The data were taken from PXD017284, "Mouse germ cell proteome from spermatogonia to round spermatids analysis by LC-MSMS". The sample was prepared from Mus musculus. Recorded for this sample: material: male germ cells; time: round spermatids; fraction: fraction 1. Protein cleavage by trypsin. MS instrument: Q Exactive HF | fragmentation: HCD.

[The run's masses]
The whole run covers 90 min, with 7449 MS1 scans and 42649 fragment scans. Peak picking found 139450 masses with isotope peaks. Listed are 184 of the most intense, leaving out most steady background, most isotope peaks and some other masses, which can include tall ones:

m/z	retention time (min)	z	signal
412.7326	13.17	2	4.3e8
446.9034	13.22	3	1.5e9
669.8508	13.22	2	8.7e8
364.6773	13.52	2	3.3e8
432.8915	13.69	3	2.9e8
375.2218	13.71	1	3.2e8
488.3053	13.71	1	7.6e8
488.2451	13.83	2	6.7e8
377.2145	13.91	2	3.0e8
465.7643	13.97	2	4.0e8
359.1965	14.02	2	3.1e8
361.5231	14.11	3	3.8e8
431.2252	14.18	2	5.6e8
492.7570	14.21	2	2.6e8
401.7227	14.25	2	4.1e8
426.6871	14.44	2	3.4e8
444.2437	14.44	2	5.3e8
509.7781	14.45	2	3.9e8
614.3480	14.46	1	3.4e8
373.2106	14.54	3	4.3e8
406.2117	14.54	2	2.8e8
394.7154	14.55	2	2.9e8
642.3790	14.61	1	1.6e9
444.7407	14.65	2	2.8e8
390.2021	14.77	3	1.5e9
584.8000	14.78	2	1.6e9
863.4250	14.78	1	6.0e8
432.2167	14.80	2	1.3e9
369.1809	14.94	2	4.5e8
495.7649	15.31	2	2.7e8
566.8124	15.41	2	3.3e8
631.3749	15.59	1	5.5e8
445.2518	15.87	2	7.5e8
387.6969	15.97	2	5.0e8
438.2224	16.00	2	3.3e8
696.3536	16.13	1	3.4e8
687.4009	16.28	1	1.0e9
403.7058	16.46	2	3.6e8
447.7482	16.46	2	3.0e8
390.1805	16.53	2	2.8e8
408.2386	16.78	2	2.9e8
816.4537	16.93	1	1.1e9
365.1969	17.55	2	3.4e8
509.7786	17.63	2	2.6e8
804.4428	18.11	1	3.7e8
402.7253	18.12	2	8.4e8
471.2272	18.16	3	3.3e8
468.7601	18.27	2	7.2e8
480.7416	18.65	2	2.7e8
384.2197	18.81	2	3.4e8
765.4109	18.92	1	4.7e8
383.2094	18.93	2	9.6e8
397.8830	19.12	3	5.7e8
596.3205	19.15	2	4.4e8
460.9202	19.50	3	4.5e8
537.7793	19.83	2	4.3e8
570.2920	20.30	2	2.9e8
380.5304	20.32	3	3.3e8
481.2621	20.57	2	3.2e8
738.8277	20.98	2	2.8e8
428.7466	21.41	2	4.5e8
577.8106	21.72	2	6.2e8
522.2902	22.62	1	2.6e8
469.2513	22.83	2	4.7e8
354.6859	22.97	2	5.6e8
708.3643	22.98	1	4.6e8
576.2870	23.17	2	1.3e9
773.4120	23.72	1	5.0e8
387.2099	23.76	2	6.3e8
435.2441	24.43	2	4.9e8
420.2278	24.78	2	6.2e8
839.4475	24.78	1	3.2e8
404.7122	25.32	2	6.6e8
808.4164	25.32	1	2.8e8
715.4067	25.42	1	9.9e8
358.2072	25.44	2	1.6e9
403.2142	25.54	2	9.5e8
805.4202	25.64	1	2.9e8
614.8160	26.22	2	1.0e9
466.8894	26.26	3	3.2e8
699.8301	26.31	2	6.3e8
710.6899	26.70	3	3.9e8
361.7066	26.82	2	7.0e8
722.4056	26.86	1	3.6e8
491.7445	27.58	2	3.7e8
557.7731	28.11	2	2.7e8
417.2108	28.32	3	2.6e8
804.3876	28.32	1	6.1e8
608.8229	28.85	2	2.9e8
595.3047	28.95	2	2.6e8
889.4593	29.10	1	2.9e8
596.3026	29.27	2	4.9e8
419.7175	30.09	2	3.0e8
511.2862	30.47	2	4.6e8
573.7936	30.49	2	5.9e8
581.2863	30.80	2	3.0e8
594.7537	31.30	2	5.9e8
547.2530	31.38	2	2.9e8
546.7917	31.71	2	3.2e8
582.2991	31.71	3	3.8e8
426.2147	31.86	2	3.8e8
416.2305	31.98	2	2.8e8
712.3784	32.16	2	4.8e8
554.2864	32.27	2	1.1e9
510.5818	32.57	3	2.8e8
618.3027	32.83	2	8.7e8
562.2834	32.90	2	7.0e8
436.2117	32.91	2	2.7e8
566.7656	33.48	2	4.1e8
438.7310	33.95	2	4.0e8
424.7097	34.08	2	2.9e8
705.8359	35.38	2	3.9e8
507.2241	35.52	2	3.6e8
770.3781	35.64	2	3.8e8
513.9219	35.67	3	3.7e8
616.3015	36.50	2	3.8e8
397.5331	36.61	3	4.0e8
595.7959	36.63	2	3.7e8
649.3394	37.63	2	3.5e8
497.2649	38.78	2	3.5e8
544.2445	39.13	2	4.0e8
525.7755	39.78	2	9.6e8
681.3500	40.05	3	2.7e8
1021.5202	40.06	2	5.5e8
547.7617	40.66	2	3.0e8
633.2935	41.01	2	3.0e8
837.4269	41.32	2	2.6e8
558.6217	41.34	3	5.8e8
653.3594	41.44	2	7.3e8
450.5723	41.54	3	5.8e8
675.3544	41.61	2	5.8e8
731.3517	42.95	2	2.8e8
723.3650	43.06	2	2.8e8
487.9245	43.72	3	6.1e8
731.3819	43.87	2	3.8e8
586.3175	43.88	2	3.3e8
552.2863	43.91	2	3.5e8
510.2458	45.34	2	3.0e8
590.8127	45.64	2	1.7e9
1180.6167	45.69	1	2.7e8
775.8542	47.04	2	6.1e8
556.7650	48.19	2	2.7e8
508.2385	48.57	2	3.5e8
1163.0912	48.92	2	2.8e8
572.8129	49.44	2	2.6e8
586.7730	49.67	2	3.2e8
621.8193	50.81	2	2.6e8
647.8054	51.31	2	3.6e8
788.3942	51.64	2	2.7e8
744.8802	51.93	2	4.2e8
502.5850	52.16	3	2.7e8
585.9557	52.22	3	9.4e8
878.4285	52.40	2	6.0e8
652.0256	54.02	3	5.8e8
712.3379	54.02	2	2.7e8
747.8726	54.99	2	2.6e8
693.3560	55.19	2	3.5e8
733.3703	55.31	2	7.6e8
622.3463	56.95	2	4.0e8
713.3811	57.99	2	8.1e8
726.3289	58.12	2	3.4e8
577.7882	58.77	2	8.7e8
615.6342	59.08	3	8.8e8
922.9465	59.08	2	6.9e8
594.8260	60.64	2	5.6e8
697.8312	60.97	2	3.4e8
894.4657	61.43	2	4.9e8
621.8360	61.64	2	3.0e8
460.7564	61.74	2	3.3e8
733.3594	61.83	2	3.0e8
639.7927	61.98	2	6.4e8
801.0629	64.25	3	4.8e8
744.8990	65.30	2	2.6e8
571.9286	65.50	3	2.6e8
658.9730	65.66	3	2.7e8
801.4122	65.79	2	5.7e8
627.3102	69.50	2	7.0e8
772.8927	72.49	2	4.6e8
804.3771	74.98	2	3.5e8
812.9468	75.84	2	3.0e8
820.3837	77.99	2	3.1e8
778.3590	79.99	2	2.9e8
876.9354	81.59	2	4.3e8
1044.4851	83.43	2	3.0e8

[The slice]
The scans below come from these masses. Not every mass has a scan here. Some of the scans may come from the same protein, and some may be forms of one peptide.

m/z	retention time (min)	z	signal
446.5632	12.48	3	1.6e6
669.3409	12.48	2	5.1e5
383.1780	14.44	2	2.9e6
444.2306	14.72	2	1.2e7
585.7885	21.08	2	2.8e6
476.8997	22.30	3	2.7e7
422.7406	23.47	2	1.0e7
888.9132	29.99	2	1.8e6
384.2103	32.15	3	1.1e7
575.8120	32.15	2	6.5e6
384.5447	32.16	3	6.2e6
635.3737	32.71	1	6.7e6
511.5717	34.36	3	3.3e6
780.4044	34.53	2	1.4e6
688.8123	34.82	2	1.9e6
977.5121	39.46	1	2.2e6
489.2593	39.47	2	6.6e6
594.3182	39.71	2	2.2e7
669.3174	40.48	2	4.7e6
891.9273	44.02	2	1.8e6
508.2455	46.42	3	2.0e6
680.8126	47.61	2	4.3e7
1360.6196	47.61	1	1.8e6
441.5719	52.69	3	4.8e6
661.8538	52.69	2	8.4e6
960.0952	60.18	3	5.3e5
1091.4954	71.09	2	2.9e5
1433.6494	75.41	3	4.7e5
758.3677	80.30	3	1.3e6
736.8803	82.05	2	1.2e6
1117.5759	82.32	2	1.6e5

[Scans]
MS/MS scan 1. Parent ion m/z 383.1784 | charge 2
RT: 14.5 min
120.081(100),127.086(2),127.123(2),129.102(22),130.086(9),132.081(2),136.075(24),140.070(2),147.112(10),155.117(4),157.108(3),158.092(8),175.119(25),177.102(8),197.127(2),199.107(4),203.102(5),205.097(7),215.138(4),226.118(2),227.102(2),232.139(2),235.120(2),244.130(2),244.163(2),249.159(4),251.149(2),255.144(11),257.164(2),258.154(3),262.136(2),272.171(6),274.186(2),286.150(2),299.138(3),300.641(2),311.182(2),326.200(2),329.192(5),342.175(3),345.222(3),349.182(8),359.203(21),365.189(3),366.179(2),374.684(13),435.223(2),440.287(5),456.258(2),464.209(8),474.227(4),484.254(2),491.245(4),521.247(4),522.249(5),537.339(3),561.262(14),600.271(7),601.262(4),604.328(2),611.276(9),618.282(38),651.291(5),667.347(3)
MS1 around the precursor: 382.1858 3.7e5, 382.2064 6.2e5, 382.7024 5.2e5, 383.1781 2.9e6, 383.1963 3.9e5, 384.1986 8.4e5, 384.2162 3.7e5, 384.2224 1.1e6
Annotated peaks:
120.081 F immonium
157.108 y1-H2O
158.092 y1-NH3
175.119 y1
177.102 a2
205.097 b2
255.144 y2-NH3
272.171 y2
300.641 y6-H2O(2+)
342.175 y3-NH3
359.203 y3
474.227 y4
561.262 y5
600.271 y6-H2O
618.282 y6
Leading candidate: FGSDSPR
Certainty: 99%

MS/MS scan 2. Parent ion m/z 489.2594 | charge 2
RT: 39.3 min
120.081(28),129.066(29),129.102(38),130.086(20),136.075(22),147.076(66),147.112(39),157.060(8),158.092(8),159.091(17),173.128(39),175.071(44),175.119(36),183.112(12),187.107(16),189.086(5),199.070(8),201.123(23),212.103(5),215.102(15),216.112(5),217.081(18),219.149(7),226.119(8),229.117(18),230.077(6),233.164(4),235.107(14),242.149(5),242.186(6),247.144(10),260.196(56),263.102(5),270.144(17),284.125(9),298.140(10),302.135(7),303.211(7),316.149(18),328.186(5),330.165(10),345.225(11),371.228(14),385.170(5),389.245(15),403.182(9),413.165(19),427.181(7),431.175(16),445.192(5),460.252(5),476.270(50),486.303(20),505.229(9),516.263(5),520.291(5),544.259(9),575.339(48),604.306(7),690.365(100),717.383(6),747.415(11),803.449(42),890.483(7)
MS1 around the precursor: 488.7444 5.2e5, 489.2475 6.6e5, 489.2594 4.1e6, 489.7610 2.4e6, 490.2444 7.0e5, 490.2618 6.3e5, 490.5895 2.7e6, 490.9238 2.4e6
Annotated peaks:
129.102 y1-H2O
130.086 y1-NH3
147.076 a2
147.112 y1
157.060 b2-H2O
173.128 SL-CO internal
175.071 b2
183.112 SL-H2O internal
187.107 VS internal
189.086 SE-CO internal
199.070 SE-H2O internal
201.123 SL internal
215.102 DV internal
217.081 SE internal
229.117 LD internal
242.186 y2-H2O
260.196 y2
270.144 b3-H2O
284.125 DVS-H2O internal
298.140 SLD-H2O internal
302.135 DVS internal
316.149 SLD internal
328.186 LDV internal
330.165 SEL internal
371.228 y3-H2O
385.170 b4-H2O
403.182 b4
431.175 DVSE internal
476.270 y4
575.339 y5
690.365 y6
803.449 y7
890.483 y8
Leading candidate: SSLDVSELK
Certainty: 99%

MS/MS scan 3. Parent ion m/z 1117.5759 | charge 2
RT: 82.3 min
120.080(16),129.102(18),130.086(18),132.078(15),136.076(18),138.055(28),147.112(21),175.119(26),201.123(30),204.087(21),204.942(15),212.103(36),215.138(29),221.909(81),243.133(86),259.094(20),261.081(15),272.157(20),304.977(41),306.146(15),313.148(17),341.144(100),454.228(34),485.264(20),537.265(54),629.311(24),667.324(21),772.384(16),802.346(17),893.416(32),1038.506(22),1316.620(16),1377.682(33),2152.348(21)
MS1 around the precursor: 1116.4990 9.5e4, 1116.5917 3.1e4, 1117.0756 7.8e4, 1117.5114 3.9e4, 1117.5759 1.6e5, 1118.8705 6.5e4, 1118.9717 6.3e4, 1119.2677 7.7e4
Annotated peaks: nothing assigned
Leading candidate: unknown

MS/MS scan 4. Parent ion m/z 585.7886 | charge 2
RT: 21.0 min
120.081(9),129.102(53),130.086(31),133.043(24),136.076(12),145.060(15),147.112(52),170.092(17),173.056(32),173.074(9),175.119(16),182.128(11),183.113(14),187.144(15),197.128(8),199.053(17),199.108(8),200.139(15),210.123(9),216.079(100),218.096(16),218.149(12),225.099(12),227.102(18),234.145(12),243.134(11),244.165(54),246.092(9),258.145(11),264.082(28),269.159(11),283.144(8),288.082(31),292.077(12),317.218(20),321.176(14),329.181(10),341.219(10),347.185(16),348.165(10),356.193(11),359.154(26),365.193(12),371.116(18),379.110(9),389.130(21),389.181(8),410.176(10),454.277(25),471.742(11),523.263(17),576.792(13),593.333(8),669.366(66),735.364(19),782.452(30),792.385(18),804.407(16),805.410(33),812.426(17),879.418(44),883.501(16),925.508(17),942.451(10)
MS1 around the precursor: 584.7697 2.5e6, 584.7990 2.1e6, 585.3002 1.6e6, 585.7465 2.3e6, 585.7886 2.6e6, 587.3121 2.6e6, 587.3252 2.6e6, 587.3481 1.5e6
Annotated peaks:
129.102 y1-H2O
130.086 y1-NH3
145.060 a2
147.112 y1
173.056 b2
288.082 b3
317.218 y3
329.181 LSQ internal
371.116 b4-H2O
389.130 b4
410.176 SQHG internal
454.277 y4
669.366 y6
782.452 y7
883.501 y8
Leading candidate: DGDTLSQHGIK
Certainty: 99%
Probable co-eluting peptide: C[+57.0215]MSGPYQEAK, charge 2, m/z 585.75; its peaks: y2 218.149, b2 292.077, b3 379.110, y6 735.364, y7 792.385, y8 879.418

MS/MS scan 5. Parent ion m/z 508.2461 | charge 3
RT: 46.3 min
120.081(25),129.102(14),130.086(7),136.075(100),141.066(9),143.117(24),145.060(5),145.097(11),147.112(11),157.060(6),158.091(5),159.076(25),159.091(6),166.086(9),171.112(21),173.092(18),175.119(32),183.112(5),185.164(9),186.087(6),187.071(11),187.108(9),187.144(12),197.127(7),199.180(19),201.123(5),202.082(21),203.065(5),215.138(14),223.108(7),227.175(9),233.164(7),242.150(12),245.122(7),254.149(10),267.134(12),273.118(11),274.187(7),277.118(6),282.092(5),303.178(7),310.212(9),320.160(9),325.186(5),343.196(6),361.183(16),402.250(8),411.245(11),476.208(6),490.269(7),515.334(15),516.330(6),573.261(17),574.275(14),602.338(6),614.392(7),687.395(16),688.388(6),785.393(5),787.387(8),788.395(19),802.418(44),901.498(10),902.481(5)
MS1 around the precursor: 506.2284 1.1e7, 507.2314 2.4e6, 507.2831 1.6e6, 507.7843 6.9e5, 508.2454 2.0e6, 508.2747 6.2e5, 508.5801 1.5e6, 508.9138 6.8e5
Annotated peaks:
120.081 F immonium
136.075 Y immonium
158.091 y1-NH3
159.076 a2
175.119 y1
187.071 b2
202.082 SGG internal
274.187 y2
411.245 y3
Leading candidate: DAYSGGSVDLFHVR
Certainty: 90%

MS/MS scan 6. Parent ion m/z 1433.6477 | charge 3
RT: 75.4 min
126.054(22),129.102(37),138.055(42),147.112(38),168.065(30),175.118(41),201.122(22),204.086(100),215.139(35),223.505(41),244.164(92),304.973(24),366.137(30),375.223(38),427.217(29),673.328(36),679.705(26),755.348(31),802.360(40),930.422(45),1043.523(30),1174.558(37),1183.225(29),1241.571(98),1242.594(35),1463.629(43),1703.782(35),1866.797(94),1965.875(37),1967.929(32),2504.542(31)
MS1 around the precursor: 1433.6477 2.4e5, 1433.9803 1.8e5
Annotated peaks:
129.102 y1-H2O
147.112 y1
201.122 SL internal
215.139 a2
244.164 y2
427.217 PSLE internal
673.328 y5
755.348 b8
802.360 y6
930.422 y7
1043.523 y8
1174.558 y9
1463.629 y12
1866.797 y16
1965.875 y17
Leading candidate: LESGPSPSLESLN[+0.9840]GFAQEC[+57.0215]SLQVSTSQSSDMLQEYHEPK with an M+1 precursor
Certainty: 80%
Lower-ranked matches: anything else (20%)

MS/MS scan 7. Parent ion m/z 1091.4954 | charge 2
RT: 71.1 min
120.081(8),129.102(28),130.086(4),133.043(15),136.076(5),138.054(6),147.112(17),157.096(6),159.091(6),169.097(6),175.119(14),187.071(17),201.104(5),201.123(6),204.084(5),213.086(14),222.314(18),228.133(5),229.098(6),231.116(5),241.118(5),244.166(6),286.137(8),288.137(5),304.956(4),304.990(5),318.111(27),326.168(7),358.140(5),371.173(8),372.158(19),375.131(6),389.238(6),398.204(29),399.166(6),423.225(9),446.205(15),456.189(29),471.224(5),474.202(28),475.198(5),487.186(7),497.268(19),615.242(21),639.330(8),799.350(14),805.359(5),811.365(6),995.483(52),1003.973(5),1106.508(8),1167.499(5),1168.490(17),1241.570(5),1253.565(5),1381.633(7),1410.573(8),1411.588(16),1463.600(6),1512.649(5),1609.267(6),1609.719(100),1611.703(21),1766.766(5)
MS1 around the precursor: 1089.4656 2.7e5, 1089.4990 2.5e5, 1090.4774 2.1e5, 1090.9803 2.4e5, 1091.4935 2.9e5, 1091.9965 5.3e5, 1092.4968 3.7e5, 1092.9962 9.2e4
Annotated peaks:
129.102 y1-H2O
130.086 y1-NH3
133.043 C(cam) immonium
136.076 Y immonium
147.112 y1
157.096 VG internal
187.071 b2
201.104 PM-CO internal
229.098 PM internal
231.116 MV internal
288.137 GMV internal
318.111 b3
358.140 PME internal
389.238 y3
399.166 b4-H2O
446.205 a5
456.189 b5-H2O
474.202 b5
487.186 PMEE internal
615.242 PMEEQ internal
639.330 y5
799.350 y6
805.359 y13(2+)
995.483 y8
1106.508 y9-NH3
1381.633 y11
1512.649 y12
1609.719 y13
Leading candidate: EGMVGVPMEEQPVC[+57.0215]SYLEK
Certainty: 99%

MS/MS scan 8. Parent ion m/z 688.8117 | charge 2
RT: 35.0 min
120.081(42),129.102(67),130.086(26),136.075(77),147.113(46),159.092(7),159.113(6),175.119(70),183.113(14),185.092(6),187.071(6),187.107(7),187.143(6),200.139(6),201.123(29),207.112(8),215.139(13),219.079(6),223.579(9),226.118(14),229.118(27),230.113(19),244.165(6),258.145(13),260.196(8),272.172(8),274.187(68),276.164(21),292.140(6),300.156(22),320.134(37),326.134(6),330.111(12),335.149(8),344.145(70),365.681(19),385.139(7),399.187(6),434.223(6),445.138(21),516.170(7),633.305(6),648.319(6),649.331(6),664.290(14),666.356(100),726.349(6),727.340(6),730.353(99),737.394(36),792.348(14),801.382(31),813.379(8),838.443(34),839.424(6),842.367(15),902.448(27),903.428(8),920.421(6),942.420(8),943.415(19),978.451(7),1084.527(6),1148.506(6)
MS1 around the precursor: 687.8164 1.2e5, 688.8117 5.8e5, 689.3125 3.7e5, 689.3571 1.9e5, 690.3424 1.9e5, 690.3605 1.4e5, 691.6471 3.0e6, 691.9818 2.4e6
Annotated peaks:
175.119 y1
201.123 a2
229.118 b2
274.187 y2
326.134 b3-H2O
344.145 b3
365.681 y6(2+)
633.305 y5
666.356 y6-CH4SO
730.353 y6
737.394 y7-CH4SO
838.443 y8-CH4SO
1148.506 y10
Leading candidate: IDDMTAPPM[+15.9949]DVR
Certainty: 99%

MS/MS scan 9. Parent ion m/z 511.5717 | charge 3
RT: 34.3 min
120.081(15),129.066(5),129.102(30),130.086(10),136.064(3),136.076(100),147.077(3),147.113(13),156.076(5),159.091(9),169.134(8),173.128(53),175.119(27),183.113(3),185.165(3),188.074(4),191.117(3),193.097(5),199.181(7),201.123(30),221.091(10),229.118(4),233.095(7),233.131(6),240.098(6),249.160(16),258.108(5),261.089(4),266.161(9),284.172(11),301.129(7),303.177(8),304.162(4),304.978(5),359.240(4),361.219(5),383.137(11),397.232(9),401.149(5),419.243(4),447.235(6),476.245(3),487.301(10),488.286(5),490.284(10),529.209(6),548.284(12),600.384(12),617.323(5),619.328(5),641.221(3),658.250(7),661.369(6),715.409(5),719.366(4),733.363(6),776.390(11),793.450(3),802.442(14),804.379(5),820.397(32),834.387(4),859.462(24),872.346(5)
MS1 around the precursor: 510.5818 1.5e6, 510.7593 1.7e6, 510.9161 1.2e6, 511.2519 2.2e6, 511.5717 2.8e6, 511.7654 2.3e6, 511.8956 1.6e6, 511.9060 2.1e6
Annotated peaks:
129.102 y1-H2O
130.086 y1-NH3
136.076 Y immonium
147.113 y1
266.161 y2-H2O
284.172 y2
383.137 b3-H2O
401.149 b3
447.235 y3
529.209 b4
548.284 y4
641.221 b5-NH3
658.250 b5
661.369 y5
776.390 y6
872.346 b7
Leading candidate: C[+39.9949]KEQEVDLTYHK
Certainty: 70%
Lower-ranked matches: anything else (30%)

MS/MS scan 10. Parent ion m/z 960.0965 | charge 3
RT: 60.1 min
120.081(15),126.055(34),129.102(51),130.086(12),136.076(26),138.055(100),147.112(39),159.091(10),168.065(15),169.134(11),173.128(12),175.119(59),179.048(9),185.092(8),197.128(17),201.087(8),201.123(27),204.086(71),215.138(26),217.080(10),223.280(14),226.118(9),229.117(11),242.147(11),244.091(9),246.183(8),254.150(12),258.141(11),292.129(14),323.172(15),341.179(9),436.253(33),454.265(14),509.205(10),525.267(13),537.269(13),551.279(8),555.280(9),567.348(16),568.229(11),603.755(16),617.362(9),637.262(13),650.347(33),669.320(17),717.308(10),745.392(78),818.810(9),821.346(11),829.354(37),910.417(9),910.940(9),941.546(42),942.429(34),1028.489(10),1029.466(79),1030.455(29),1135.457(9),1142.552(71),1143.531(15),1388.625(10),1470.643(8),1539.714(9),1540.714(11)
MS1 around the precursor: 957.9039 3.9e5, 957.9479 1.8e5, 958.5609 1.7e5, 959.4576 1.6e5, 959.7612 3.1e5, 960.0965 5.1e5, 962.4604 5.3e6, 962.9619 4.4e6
Annotated peaks:
129.102 y1-H2O
130.086 y1-NH3
136.076 Y immonium
147.112 y1
509.205 b5
525.267 y4
568.229 b11(2+)
603.755 b12(2+)
637.262 b6
669.320 y6
717.308 b7-NH3
821.346 b8
829.354 y7
942.429 y8
1029.466 y9
1135.457 b11
1142.552 y10
1540.714 y14-H2O
Leading candidate: ANDAHQPSGPC[+57.0215]ALDDSVISLC[+57.0215]GSSQYK with an M+1 precursor
Certainty: 90%

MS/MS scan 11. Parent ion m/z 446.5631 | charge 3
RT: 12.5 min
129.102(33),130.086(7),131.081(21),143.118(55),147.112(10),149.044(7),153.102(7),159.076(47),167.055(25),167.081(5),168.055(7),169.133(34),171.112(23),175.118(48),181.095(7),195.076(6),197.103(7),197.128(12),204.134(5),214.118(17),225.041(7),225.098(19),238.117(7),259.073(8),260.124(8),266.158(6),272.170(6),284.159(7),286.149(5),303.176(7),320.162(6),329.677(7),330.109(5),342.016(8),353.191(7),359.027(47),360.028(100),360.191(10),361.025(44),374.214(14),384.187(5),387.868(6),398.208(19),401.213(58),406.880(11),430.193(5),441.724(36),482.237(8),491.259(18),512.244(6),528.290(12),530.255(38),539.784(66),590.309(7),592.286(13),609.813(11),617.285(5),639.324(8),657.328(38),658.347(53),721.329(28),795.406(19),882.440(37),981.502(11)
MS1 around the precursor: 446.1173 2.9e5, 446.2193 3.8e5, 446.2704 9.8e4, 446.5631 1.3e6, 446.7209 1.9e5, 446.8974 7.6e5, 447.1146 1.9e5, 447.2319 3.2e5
Annotated peaks:
131.081 a2
159.076 b2
169.133 PV-CO internal
175.118 y1
197.103 SH-CO internal
197.128 PV internal
225.098 SH internal
260.124 b3
266.158 HK internal
284.159 PVS internal
286.149 y2-H2O
329.677 y5(2+)
353.191 SHK internal
360.191 y9(3+)
384.187 y3-NH3
398.208 y6(2+)
401.213 y3
441.724 y7(2+)
482.237 SHKE internal
491.259 y8(2+)
512.244 y4-H2O
530.255 y4
539.784 y9(2+)
590.309 y10(2+)
609.813 y11-H2O(2+)
658.347 y5
795.406 y6
882.440 y7
981.502 y8
Leading candidate: TGTPVSHKEPER
Certainty: 99%

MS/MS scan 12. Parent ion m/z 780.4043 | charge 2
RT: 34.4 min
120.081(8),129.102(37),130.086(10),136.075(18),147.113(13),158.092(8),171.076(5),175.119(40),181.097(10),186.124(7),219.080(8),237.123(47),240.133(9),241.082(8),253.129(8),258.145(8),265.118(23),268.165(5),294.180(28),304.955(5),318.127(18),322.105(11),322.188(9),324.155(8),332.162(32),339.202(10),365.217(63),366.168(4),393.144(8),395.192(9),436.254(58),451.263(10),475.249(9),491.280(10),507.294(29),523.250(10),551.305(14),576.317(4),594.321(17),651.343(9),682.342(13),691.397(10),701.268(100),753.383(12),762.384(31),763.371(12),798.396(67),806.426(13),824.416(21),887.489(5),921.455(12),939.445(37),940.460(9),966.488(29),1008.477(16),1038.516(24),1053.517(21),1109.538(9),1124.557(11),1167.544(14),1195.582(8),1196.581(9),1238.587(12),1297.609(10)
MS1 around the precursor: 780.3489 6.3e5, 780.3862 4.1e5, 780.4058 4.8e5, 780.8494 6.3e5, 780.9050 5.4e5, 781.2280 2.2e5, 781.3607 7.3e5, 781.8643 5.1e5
Annotated peaks:
129.102 y1-H2O
130.086 y1-NH3
147.113 y1
181.097 b2
258.145 y2-H2O
294.180 b3
324.155 PPE internal
365.217 b4
395.192 APPE internal
436.254 b5
475.249 y4
507.294 b6
523.250 PPEAQ internal
576.317 b7-H2O
594.321 b7
798.396 y7
966.488 y9
1053.517 y10
1124.557 y11
1195.582 y12
1196.581 y12 iso1
Leading candidate: [+26.0157]-PGLAAASPAPPEAQEK
Certainty: 85%
Lower-ranked matches: anything else (15%)

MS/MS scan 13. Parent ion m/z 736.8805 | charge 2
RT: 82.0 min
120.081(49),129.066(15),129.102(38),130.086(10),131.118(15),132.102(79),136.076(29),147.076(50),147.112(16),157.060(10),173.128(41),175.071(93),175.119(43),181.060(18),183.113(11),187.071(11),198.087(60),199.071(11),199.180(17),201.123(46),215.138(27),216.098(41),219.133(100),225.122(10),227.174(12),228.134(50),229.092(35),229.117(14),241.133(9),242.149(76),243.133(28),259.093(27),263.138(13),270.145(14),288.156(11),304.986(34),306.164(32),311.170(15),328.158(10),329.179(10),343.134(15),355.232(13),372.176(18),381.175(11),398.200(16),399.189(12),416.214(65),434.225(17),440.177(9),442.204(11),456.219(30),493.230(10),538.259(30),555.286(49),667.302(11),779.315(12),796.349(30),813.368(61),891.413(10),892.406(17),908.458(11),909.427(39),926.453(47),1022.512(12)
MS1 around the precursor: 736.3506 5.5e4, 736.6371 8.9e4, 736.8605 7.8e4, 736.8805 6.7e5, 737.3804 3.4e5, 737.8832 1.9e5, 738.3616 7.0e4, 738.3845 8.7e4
Annotated peaks:
132.102 y1
147.076 SS-CO internal
157.060 SS-H2O internal
175.071 SS internal
198.087 QS-H2O internal
199.180 LL-CO internal
201.123 y2-H2O
215.138 EL-CO internal
216.098 QS internal
219.133 y2
225.122 EL-H2O internal
227.174 LL internal
228.134 b2
229.092 NN internal
229.117 VE internal
242.149 LQ internal
243.133 EL internal
259.093 EE internal
288.156 y3-H2O
306.164 y3
311.170 LQS-H2O internal
328.158 NNV internal
329.179 LQS internal
343.134 NNN internal
355.232 LLQ internal
372.176 EEL internal
416.214 y4-H2O
434.225 y4
442.204 NNNV internal
456.219 b4
538.259 b5-NH3
555.286 b5
667.302 b6-NH3
796.349 b7-NH3
813.368 b7
909.427 b8-NH3
926.453 b8
1022.512 b9-NH3
Leading candidate: LNNNVEELLQSSL
Certainty: 99%

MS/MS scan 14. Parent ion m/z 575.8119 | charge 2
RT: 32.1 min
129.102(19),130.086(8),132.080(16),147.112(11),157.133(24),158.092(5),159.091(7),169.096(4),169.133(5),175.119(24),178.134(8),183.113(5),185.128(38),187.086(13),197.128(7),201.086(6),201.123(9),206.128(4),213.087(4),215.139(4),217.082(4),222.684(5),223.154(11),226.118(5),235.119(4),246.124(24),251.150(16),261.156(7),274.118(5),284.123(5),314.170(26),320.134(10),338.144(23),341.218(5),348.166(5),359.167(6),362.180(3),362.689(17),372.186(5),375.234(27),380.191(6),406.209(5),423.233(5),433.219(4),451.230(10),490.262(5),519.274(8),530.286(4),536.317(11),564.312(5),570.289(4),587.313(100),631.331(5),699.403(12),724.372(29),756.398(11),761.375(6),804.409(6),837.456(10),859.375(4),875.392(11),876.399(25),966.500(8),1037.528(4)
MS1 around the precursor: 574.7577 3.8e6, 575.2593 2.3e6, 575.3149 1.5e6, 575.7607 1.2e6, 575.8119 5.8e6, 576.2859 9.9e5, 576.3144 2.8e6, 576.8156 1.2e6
Annotated peaks:
157.133 a2
158.092 y1-NH3
175.119 y1
183.113 IS-H2O internal
185.128 b2
201.086 AE internal
201.123 IS internal
213.087 PD internal
223.154 LH-CO internal
235.119 HP internal
251.150 LH internal
314.170 b3
362.180 ELH-H2O internal
362.689 y6(2+)
375.234 y3
380.191 ELH internal
451.230 AELH internal
490.262 y4
519.274 y9(2+)
536.317 a5
564.312 b5
570.289 y5-NH3
587.313 y5
724.372 y6
837.456 y7
966.500 y8
1037.528 y9
Leading candidate: LAELHPDISR
Certainty: 99%

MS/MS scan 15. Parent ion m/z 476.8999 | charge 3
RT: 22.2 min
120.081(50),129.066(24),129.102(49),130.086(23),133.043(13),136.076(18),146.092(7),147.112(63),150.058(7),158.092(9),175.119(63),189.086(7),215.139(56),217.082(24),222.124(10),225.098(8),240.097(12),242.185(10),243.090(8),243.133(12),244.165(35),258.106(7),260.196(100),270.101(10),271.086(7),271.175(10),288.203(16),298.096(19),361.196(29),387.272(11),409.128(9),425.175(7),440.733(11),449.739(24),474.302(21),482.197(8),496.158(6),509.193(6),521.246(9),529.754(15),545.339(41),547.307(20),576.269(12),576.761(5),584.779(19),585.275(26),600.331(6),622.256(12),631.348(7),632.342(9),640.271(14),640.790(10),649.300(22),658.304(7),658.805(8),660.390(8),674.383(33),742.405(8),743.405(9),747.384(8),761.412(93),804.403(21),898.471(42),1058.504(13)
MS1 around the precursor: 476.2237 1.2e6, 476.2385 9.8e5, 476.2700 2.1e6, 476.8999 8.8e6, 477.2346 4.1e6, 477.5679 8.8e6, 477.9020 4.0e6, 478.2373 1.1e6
Annotated peaks:
133.043 C(cam) immonium
158.092 y1-NH3
175.119 y1
189.086 SE-CO internal
215.139 a2
217.082 SE internal
225.098 HS internal
240.097 EQ-H2O internal
243.133 b2
258.106 EQ internal
270.101 C[+57.0215]H-CO internal
271.175 y2-NH3
288.203 y2
298.096 C[+57.0215]H internal
387.272 y3
425.175 HSEA internal
440.733 y8-H2O(2+)
449.739 y8(2+)
474.302 y4
521.246 y9-NH3(2+)
529.754 y9(2+)
545.339 y5
584.779 y10-H2O(2+)
585.275 y10-NH3(2+)
649.300 y11-H2O(2+)
658.304 y11(2+)
658.805 y11(2+) iso1
674.383 y6
743.405 y7-H2O
761.412 y7
898.471 y8
1058.504 y9
Leading candidate: LEQC[+57.0215]HSEASVLR
Certainty: 99%

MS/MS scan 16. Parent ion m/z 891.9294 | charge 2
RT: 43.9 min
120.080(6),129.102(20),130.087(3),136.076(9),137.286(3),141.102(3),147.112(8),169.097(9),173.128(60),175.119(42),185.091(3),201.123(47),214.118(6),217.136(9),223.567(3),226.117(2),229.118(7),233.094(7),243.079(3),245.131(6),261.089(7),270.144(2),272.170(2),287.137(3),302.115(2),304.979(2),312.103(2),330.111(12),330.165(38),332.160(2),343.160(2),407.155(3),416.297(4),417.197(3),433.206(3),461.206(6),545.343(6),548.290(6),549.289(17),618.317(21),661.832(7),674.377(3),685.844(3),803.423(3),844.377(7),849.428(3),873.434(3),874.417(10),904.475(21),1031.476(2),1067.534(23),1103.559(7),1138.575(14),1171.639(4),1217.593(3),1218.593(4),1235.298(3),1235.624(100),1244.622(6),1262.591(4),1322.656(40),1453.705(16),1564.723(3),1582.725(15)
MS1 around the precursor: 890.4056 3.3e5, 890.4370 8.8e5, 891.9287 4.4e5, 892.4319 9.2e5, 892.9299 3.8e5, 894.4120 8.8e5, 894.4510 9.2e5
Annotated peaks:
136.076 Y immonium
141.102 PA-CO internal
169.097 PA internal
173.128 a2
175.119 y1
185.091 SP internal
201.123 b2
229.118 VE internal
233.094 EM-CO internal
243.079 EM-H2O internal
261.089 EM internal
330.165 b3
332.160 PAY internal
416.297 y3
433.206 PAYT internal
461.206 b4
545.343 y4
618.317 y10(2+)
661.832 y11(2+)
674.377 y5
803.423 y6
904.475 y7
1067.534 y8
1138.575 y9
1218.593 y10-NH3
1235.624 y10
1322.656 y11
1453.705 y12
1564.723 y13-H2O
1582.725 y13
Leading candidate: TVEMSPAYTEEELKR
Certainty: 99%

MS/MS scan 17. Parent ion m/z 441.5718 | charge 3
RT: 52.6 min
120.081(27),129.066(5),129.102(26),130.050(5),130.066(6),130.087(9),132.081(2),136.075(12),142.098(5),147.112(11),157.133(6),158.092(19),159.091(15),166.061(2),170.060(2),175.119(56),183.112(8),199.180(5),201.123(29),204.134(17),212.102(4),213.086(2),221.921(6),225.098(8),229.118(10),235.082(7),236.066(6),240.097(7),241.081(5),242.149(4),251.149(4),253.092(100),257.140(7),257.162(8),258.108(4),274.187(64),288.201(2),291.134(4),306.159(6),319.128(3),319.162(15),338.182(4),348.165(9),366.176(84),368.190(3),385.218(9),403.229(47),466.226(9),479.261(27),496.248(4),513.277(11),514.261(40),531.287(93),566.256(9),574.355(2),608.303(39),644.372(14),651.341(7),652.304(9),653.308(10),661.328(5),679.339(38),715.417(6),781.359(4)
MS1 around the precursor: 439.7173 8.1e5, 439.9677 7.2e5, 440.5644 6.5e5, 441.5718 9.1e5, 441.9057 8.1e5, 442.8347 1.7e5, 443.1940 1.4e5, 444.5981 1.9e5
Annotated peaks:
158.092 y1-NH3
175.119 y1
201.123 EV-CO internal
225.098 a2
229.118 EV internal
235.082 b2-H2O
240.097 QE-H2O internal
242.149 LQ internal
251.149 HI internal
253.092 b2
257.140 y4-H2O(2+)
257.162 y2-NH3
258.108 QE internal
274.187 y2
338.182 a3
348.165 b3-H2O
366.176 b3
385.218 y3-H2O
403.229 y3
479.261 b4
513.277 y4-H2O
514.261 y4-NH3
531.287 y4
608.303 b5
644.372 y5
651.341 a6
661.328 b6-H2O
679.339 b6
Leading candidate: DHIIEALQEVR
Certainty: 99%

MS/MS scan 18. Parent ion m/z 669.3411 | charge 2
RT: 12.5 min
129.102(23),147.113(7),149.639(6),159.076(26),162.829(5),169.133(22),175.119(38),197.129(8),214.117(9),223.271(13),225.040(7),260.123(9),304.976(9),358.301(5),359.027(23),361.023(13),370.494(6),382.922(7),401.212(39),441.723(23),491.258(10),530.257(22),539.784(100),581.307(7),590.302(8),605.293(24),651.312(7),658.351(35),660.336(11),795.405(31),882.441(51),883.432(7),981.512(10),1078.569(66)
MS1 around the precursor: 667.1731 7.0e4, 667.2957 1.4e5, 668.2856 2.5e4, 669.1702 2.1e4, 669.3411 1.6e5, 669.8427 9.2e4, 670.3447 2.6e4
Same neutral mass as scan 11, at another charge and at about the same time. The peaks in common include that scan's y5, y6, y7, y7(2+), y8, y8(2+), y9(2+) and y10(2+).
Annotated peaks:
159.076 b2
169.133 PV-CO internal
175.119 y1
197.129 PV internal
260.123 b3
401.212 y3
441.723 y7(2+)
491.258 y8(2+)
530.257 y4
539.784 y9(2+)
581.307 y10-H2O(2+)
590.302 y10(2+)
658.351 y5
660.336 precursor-H2O(2+)
795.405 y6
882.441 y7
981.512 y8
1078.569 y9
Leading candidate: TGTPVSHKEPER
Certainty: 99%

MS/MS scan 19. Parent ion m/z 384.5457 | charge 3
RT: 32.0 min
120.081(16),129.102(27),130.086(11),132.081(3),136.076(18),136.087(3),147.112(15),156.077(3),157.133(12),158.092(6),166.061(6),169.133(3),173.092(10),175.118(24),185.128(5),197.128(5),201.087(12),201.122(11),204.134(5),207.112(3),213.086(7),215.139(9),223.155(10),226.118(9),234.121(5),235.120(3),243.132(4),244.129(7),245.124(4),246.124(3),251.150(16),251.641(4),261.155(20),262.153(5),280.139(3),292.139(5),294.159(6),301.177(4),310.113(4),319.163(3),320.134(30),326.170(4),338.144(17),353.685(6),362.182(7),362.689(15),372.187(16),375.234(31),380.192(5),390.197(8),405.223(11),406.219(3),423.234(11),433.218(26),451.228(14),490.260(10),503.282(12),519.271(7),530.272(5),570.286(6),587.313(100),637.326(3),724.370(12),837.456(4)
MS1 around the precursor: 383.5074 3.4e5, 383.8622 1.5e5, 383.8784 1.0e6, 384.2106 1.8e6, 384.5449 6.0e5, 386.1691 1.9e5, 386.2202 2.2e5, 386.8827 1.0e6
Annotated peaks:
157.133 a2
158.092 y1-NH3
175.118 y1
185.128 b2
245.124 y2-NH3
262.153 y2
294.159 y5(2+)
326.170 PDI internal
353.685 y6-H2O(2+)
362.182 ELH-H2O internal
362.689 y6(2+)
375.234 y3
380.192 ELH internal
451.228 AELH internal
490.260 y4
519.271 y9(2+)
570.286 y5-NH3
587.313 y5
724.370 y6
837.456 y7
Leading candidate: LAELHPDISR with an M+1 precursor
Certainty: 99%

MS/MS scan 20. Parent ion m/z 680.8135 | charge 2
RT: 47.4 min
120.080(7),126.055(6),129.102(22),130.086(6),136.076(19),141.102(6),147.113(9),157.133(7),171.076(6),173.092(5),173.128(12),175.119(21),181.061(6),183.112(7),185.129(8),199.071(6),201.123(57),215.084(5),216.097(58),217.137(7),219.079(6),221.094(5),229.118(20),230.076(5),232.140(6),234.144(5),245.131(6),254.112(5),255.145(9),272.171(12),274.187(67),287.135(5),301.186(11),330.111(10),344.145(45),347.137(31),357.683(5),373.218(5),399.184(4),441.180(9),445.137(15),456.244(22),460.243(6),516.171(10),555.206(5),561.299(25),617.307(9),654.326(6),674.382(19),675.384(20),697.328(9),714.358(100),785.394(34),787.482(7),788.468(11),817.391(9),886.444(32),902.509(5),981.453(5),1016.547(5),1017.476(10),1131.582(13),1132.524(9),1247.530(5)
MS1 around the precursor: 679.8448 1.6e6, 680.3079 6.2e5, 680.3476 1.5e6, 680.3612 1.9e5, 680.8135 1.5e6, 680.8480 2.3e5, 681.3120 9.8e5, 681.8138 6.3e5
Compared with scan 8, the neutral mass is about 16.00 Da lighter. Recurring here: scan 8's b2, b3, y1 and y2. Moved by the same mass, divided by the ion's charge: that scan's y5 to 617.307, y6 to 714.358, y6(2+) to 357.683.
Annotated peaks:
173.092 TA internal
175.119 y1
201.123 a2
229.118 b2
274.187 y2
344.145 b3
357.683 y6(2+)
441.180 PPMD internal
617.307 y5
697.328 y6-NH3
714.358 y6
785.394 y7
886.444 y8
1017.476 y9
1247.530 y11
Leading candidate: IDDMTAPPMDVR
Certainty: 99%

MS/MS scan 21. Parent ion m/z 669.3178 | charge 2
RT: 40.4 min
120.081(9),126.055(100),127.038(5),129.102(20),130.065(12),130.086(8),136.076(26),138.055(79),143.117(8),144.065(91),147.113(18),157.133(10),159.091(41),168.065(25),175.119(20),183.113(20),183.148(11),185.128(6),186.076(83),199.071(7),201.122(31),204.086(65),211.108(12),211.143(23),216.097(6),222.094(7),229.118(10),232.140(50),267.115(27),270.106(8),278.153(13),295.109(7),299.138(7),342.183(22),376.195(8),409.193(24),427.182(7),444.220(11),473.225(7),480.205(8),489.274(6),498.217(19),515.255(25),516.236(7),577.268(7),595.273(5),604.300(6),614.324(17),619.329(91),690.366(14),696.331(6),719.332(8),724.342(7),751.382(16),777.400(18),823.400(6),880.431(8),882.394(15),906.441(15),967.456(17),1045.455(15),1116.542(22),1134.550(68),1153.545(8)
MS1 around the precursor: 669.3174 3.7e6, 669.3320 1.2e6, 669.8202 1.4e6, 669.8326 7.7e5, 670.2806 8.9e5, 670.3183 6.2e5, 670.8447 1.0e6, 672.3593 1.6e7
Annotated peaks:
129.102 y1-H2O
130.086 y1-NH3
138.055 oxonium HexNAc fragment
144.065 oxonium HexNAc fragment
147.113 y1
168.065 oxonium HexNAc-2H2O
183.148 PL-CO internal
186.076 oxonium HexNAc-H2O
201.122 a2
204.086 oxonium HexNAc
211.108 b2-H2O
211.143 PL internal
229.118 b2
278.153 y2
342.183 PLM internal
409.193 y3
427.182 b4-H2O
473.225 PLMM internal
498.217 b5-H2O
595.273 b6-H2O
619.329 y5
690.366 y6
777.400 y7
906.441 y8
1134.550 Y0
Leading candidate: EVES[+203.0794]APLMMK
Certainty: 90%

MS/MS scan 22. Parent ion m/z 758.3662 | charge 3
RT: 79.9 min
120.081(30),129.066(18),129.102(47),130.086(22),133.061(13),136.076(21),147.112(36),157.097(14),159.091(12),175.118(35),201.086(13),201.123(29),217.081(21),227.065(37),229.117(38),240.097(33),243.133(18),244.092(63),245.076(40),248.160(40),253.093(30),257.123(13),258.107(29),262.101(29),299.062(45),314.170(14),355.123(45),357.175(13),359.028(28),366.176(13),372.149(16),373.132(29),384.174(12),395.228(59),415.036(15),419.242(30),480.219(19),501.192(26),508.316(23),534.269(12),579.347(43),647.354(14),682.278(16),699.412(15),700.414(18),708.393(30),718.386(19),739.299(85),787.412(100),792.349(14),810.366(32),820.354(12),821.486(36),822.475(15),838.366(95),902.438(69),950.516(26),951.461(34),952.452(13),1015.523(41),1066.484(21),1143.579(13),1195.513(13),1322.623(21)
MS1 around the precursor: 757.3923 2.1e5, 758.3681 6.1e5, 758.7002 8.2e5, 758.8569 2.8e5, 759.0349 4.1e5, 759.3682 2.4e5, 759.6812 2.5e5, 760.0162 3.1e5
Annotated peaks:
120.081 F immonium
129.102 y1-H2O
130.086 y1-NH3
147.112 y1
157.097 GV internal
201.086 EA internal
201.123 DI-CO internal
217.081 DE-CO internal
227.065 DE-H2O internal
229.117 DI internal
240.097 EQ-H2O internal
243.133 EL internal
245.076 DE internal
248.160 y2
253.093 b2
258.107 EQ internal
314.170 LEA internal
355.123 DEQ-H2O internal
366.176 b3
373.132 DEQ internal
395.228 y3
480.219 b4
508.316 y4
579.347 y5
682.278 b6
708.393 y6
739.299 b7
787.412 y14-H2O(2+)
820.354 b8-H2O
838.366 b8
950.516 y8
1066.484 b10
1195.513 b11
Leading candidate: HDINSDGVLDEQELEALFTK
Certainty: 99%

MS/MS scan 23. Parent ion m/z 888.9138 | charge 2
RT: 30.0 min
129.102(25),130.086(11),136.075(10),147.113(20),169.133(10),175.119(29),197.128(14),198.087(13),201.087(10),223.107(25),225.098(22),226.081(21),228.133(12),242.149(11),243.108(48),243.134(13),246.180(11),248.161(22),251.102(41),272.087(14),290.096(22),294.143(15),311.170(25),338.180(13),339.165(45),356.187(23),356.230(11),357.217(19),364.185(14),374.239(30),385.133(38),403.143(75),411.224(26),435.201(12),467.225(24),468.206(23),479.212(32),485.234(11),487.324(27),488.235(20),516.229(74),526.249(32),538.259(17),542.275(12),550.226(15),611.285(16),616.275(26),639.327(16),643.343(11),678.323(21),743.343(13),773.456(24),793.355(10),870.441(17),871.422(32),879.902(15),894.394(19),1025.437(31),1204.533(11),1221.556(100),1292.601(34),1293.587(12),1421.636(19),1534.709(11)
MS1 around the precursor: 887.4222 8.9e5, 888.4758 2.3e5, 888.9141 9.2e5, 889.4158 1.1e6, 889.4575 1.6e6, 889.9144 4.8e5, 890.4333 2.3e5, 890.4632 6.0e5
Annotated peaks:
129.102 y1-H2O
130.086 y1-NH3
147.113 y1
169.133 PV-CO internal
197.128 PV internal
201.087 EA internal
225.098 b2-H2O
226.081 b2-NH3
228.133 NL internal
243.108 b2
243.134 LE internal
338.180 b3-H2O
339.165 b3-NH3
356.187 b3
411.224 LEAP internal
435.201 y3
467.225 b4-H2O
468.206 b4-NH3
485.234 b4
538.259 b5-H2O
550.226 y4
611.285 y10(2+)
678.323 y5
793.355 y6
879.902 precursor-H2O(2+)
894.394 y7
1025.437 y8
1204.533 y10-NH3
1221.556 y10
1292.601 y11
1421.636 y12
1534.709 y13
Leading candidate: QNLEAPVMTDKDC[+57.0215]QK
Certainty: 99%

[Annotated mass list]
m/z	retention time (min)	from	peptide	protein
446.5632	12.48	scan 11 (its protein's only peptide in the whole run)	TGTPVSHKEPER	Gm11992 (rests on one peptide)
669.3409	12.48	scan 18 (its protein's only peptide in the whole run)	TGTPVSHKEPER	Gm11992 (rests on one peptide)
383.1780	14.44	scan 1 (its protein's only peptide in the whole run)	FGSDSPR	Cfap95 (rests on one peptide)
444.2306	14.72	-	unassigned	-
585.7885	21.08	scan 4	DGDTLSQHGIK	Ubqln4
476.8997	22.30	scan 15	LEQC[+57.0215]HSEASVLR	Acrbp
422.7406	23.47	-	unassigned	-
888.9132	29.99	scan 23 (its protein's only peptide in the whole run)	QNLEAPVMTDKDC[+57.0215]QK	Prss37 (rests on one peptide)
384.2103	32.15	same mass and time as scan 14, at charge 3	LAELHPDISR	Rbm44
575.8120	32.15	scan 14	LAELHPDISR	Rbm44
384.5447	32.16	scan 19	LAELHPDISR with an M+1 precursor	Rbm44
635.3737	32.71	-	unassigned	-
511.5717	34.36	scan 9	C[+39.9949]KEQEVDLTYHK (uncertain)	Rbm44, if the peptide is right
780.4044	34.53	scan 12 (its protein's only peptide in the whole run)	[+26.0157]-PGLAAASPAPPEAQEK	Cox17 (rests on one peptide)
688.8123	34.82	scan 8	IDDMTAPPM[+15.9949]DVR	Rpa2
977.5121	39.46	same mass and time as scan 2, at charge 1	SSLDVSELK	Rbm44
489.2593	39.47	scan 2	SSLDVSELK	Rbm44
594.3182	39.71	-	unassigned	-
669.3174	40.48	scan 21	EVES[+203.0794]APLMMK	Acrbp
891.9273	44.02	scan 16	TVEMSPAYTEEELKR	Nucb1
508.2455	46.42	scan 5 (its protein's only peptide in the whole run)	DAYSGGSVDLFHVR	Psmb11 (rests on one peptide)
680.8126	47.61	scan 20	IDDMTAPPMDVR	Rpa2
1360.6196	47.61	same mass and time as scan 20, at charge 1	IDDMTAPPMDVR	Rpa2
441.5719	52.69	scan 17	DHIIEALQEVR	Rbm44
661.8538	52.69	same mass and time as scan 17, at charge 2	DHIIEALQEVR	Rbm44
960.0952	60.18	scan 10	ANDAHQPSGPC[+57.0215]ALDDSVISLC[+57.0215]GSSQYK with an M+1 precursor	Rbm44
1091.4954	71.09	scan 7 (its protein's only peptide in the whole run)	EGMVGVPMEEQPVC[+57.0215]SYLEK	Paat (rests on one peptide)
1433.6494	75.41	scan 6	LESGPSPSLESLN[+0.9840]GFAQEC[+57.0215]SLQVSTSQSSDMLQEYHEPK with an M+1 precursor (uncertain)	Rbm44, if the peptide is right
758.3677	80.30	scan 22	HDINSDGVLDEQELEALFTK	Nucb1
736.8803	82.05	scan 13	LNNNVEELLQSSL	Acrbp
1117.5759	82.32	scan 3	unassigned	-

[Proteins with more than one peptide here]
- Scans 2, 10, 14, 17 and 19: 4 peptides of RNA-binding protein 44 (Rbm44, Q3V089). These scans cover residues 200-208, 350-376 and 964-984 of its 1013 residues. Scans 6 and 9 may belong here too.
- Scans 13, 15 and 21: 3 peptides of Acrosin-binding protein (Acrbp, Q3V140). These scans cover residues 171-183, 273-282 and 379-390 of its 540 residues.
- Scans 16 and 22: 2 peptides of Nucleobindin-1 (Nucb1, Q02819). These scans cover residues 251-270 and 334-348 of its 459 residues.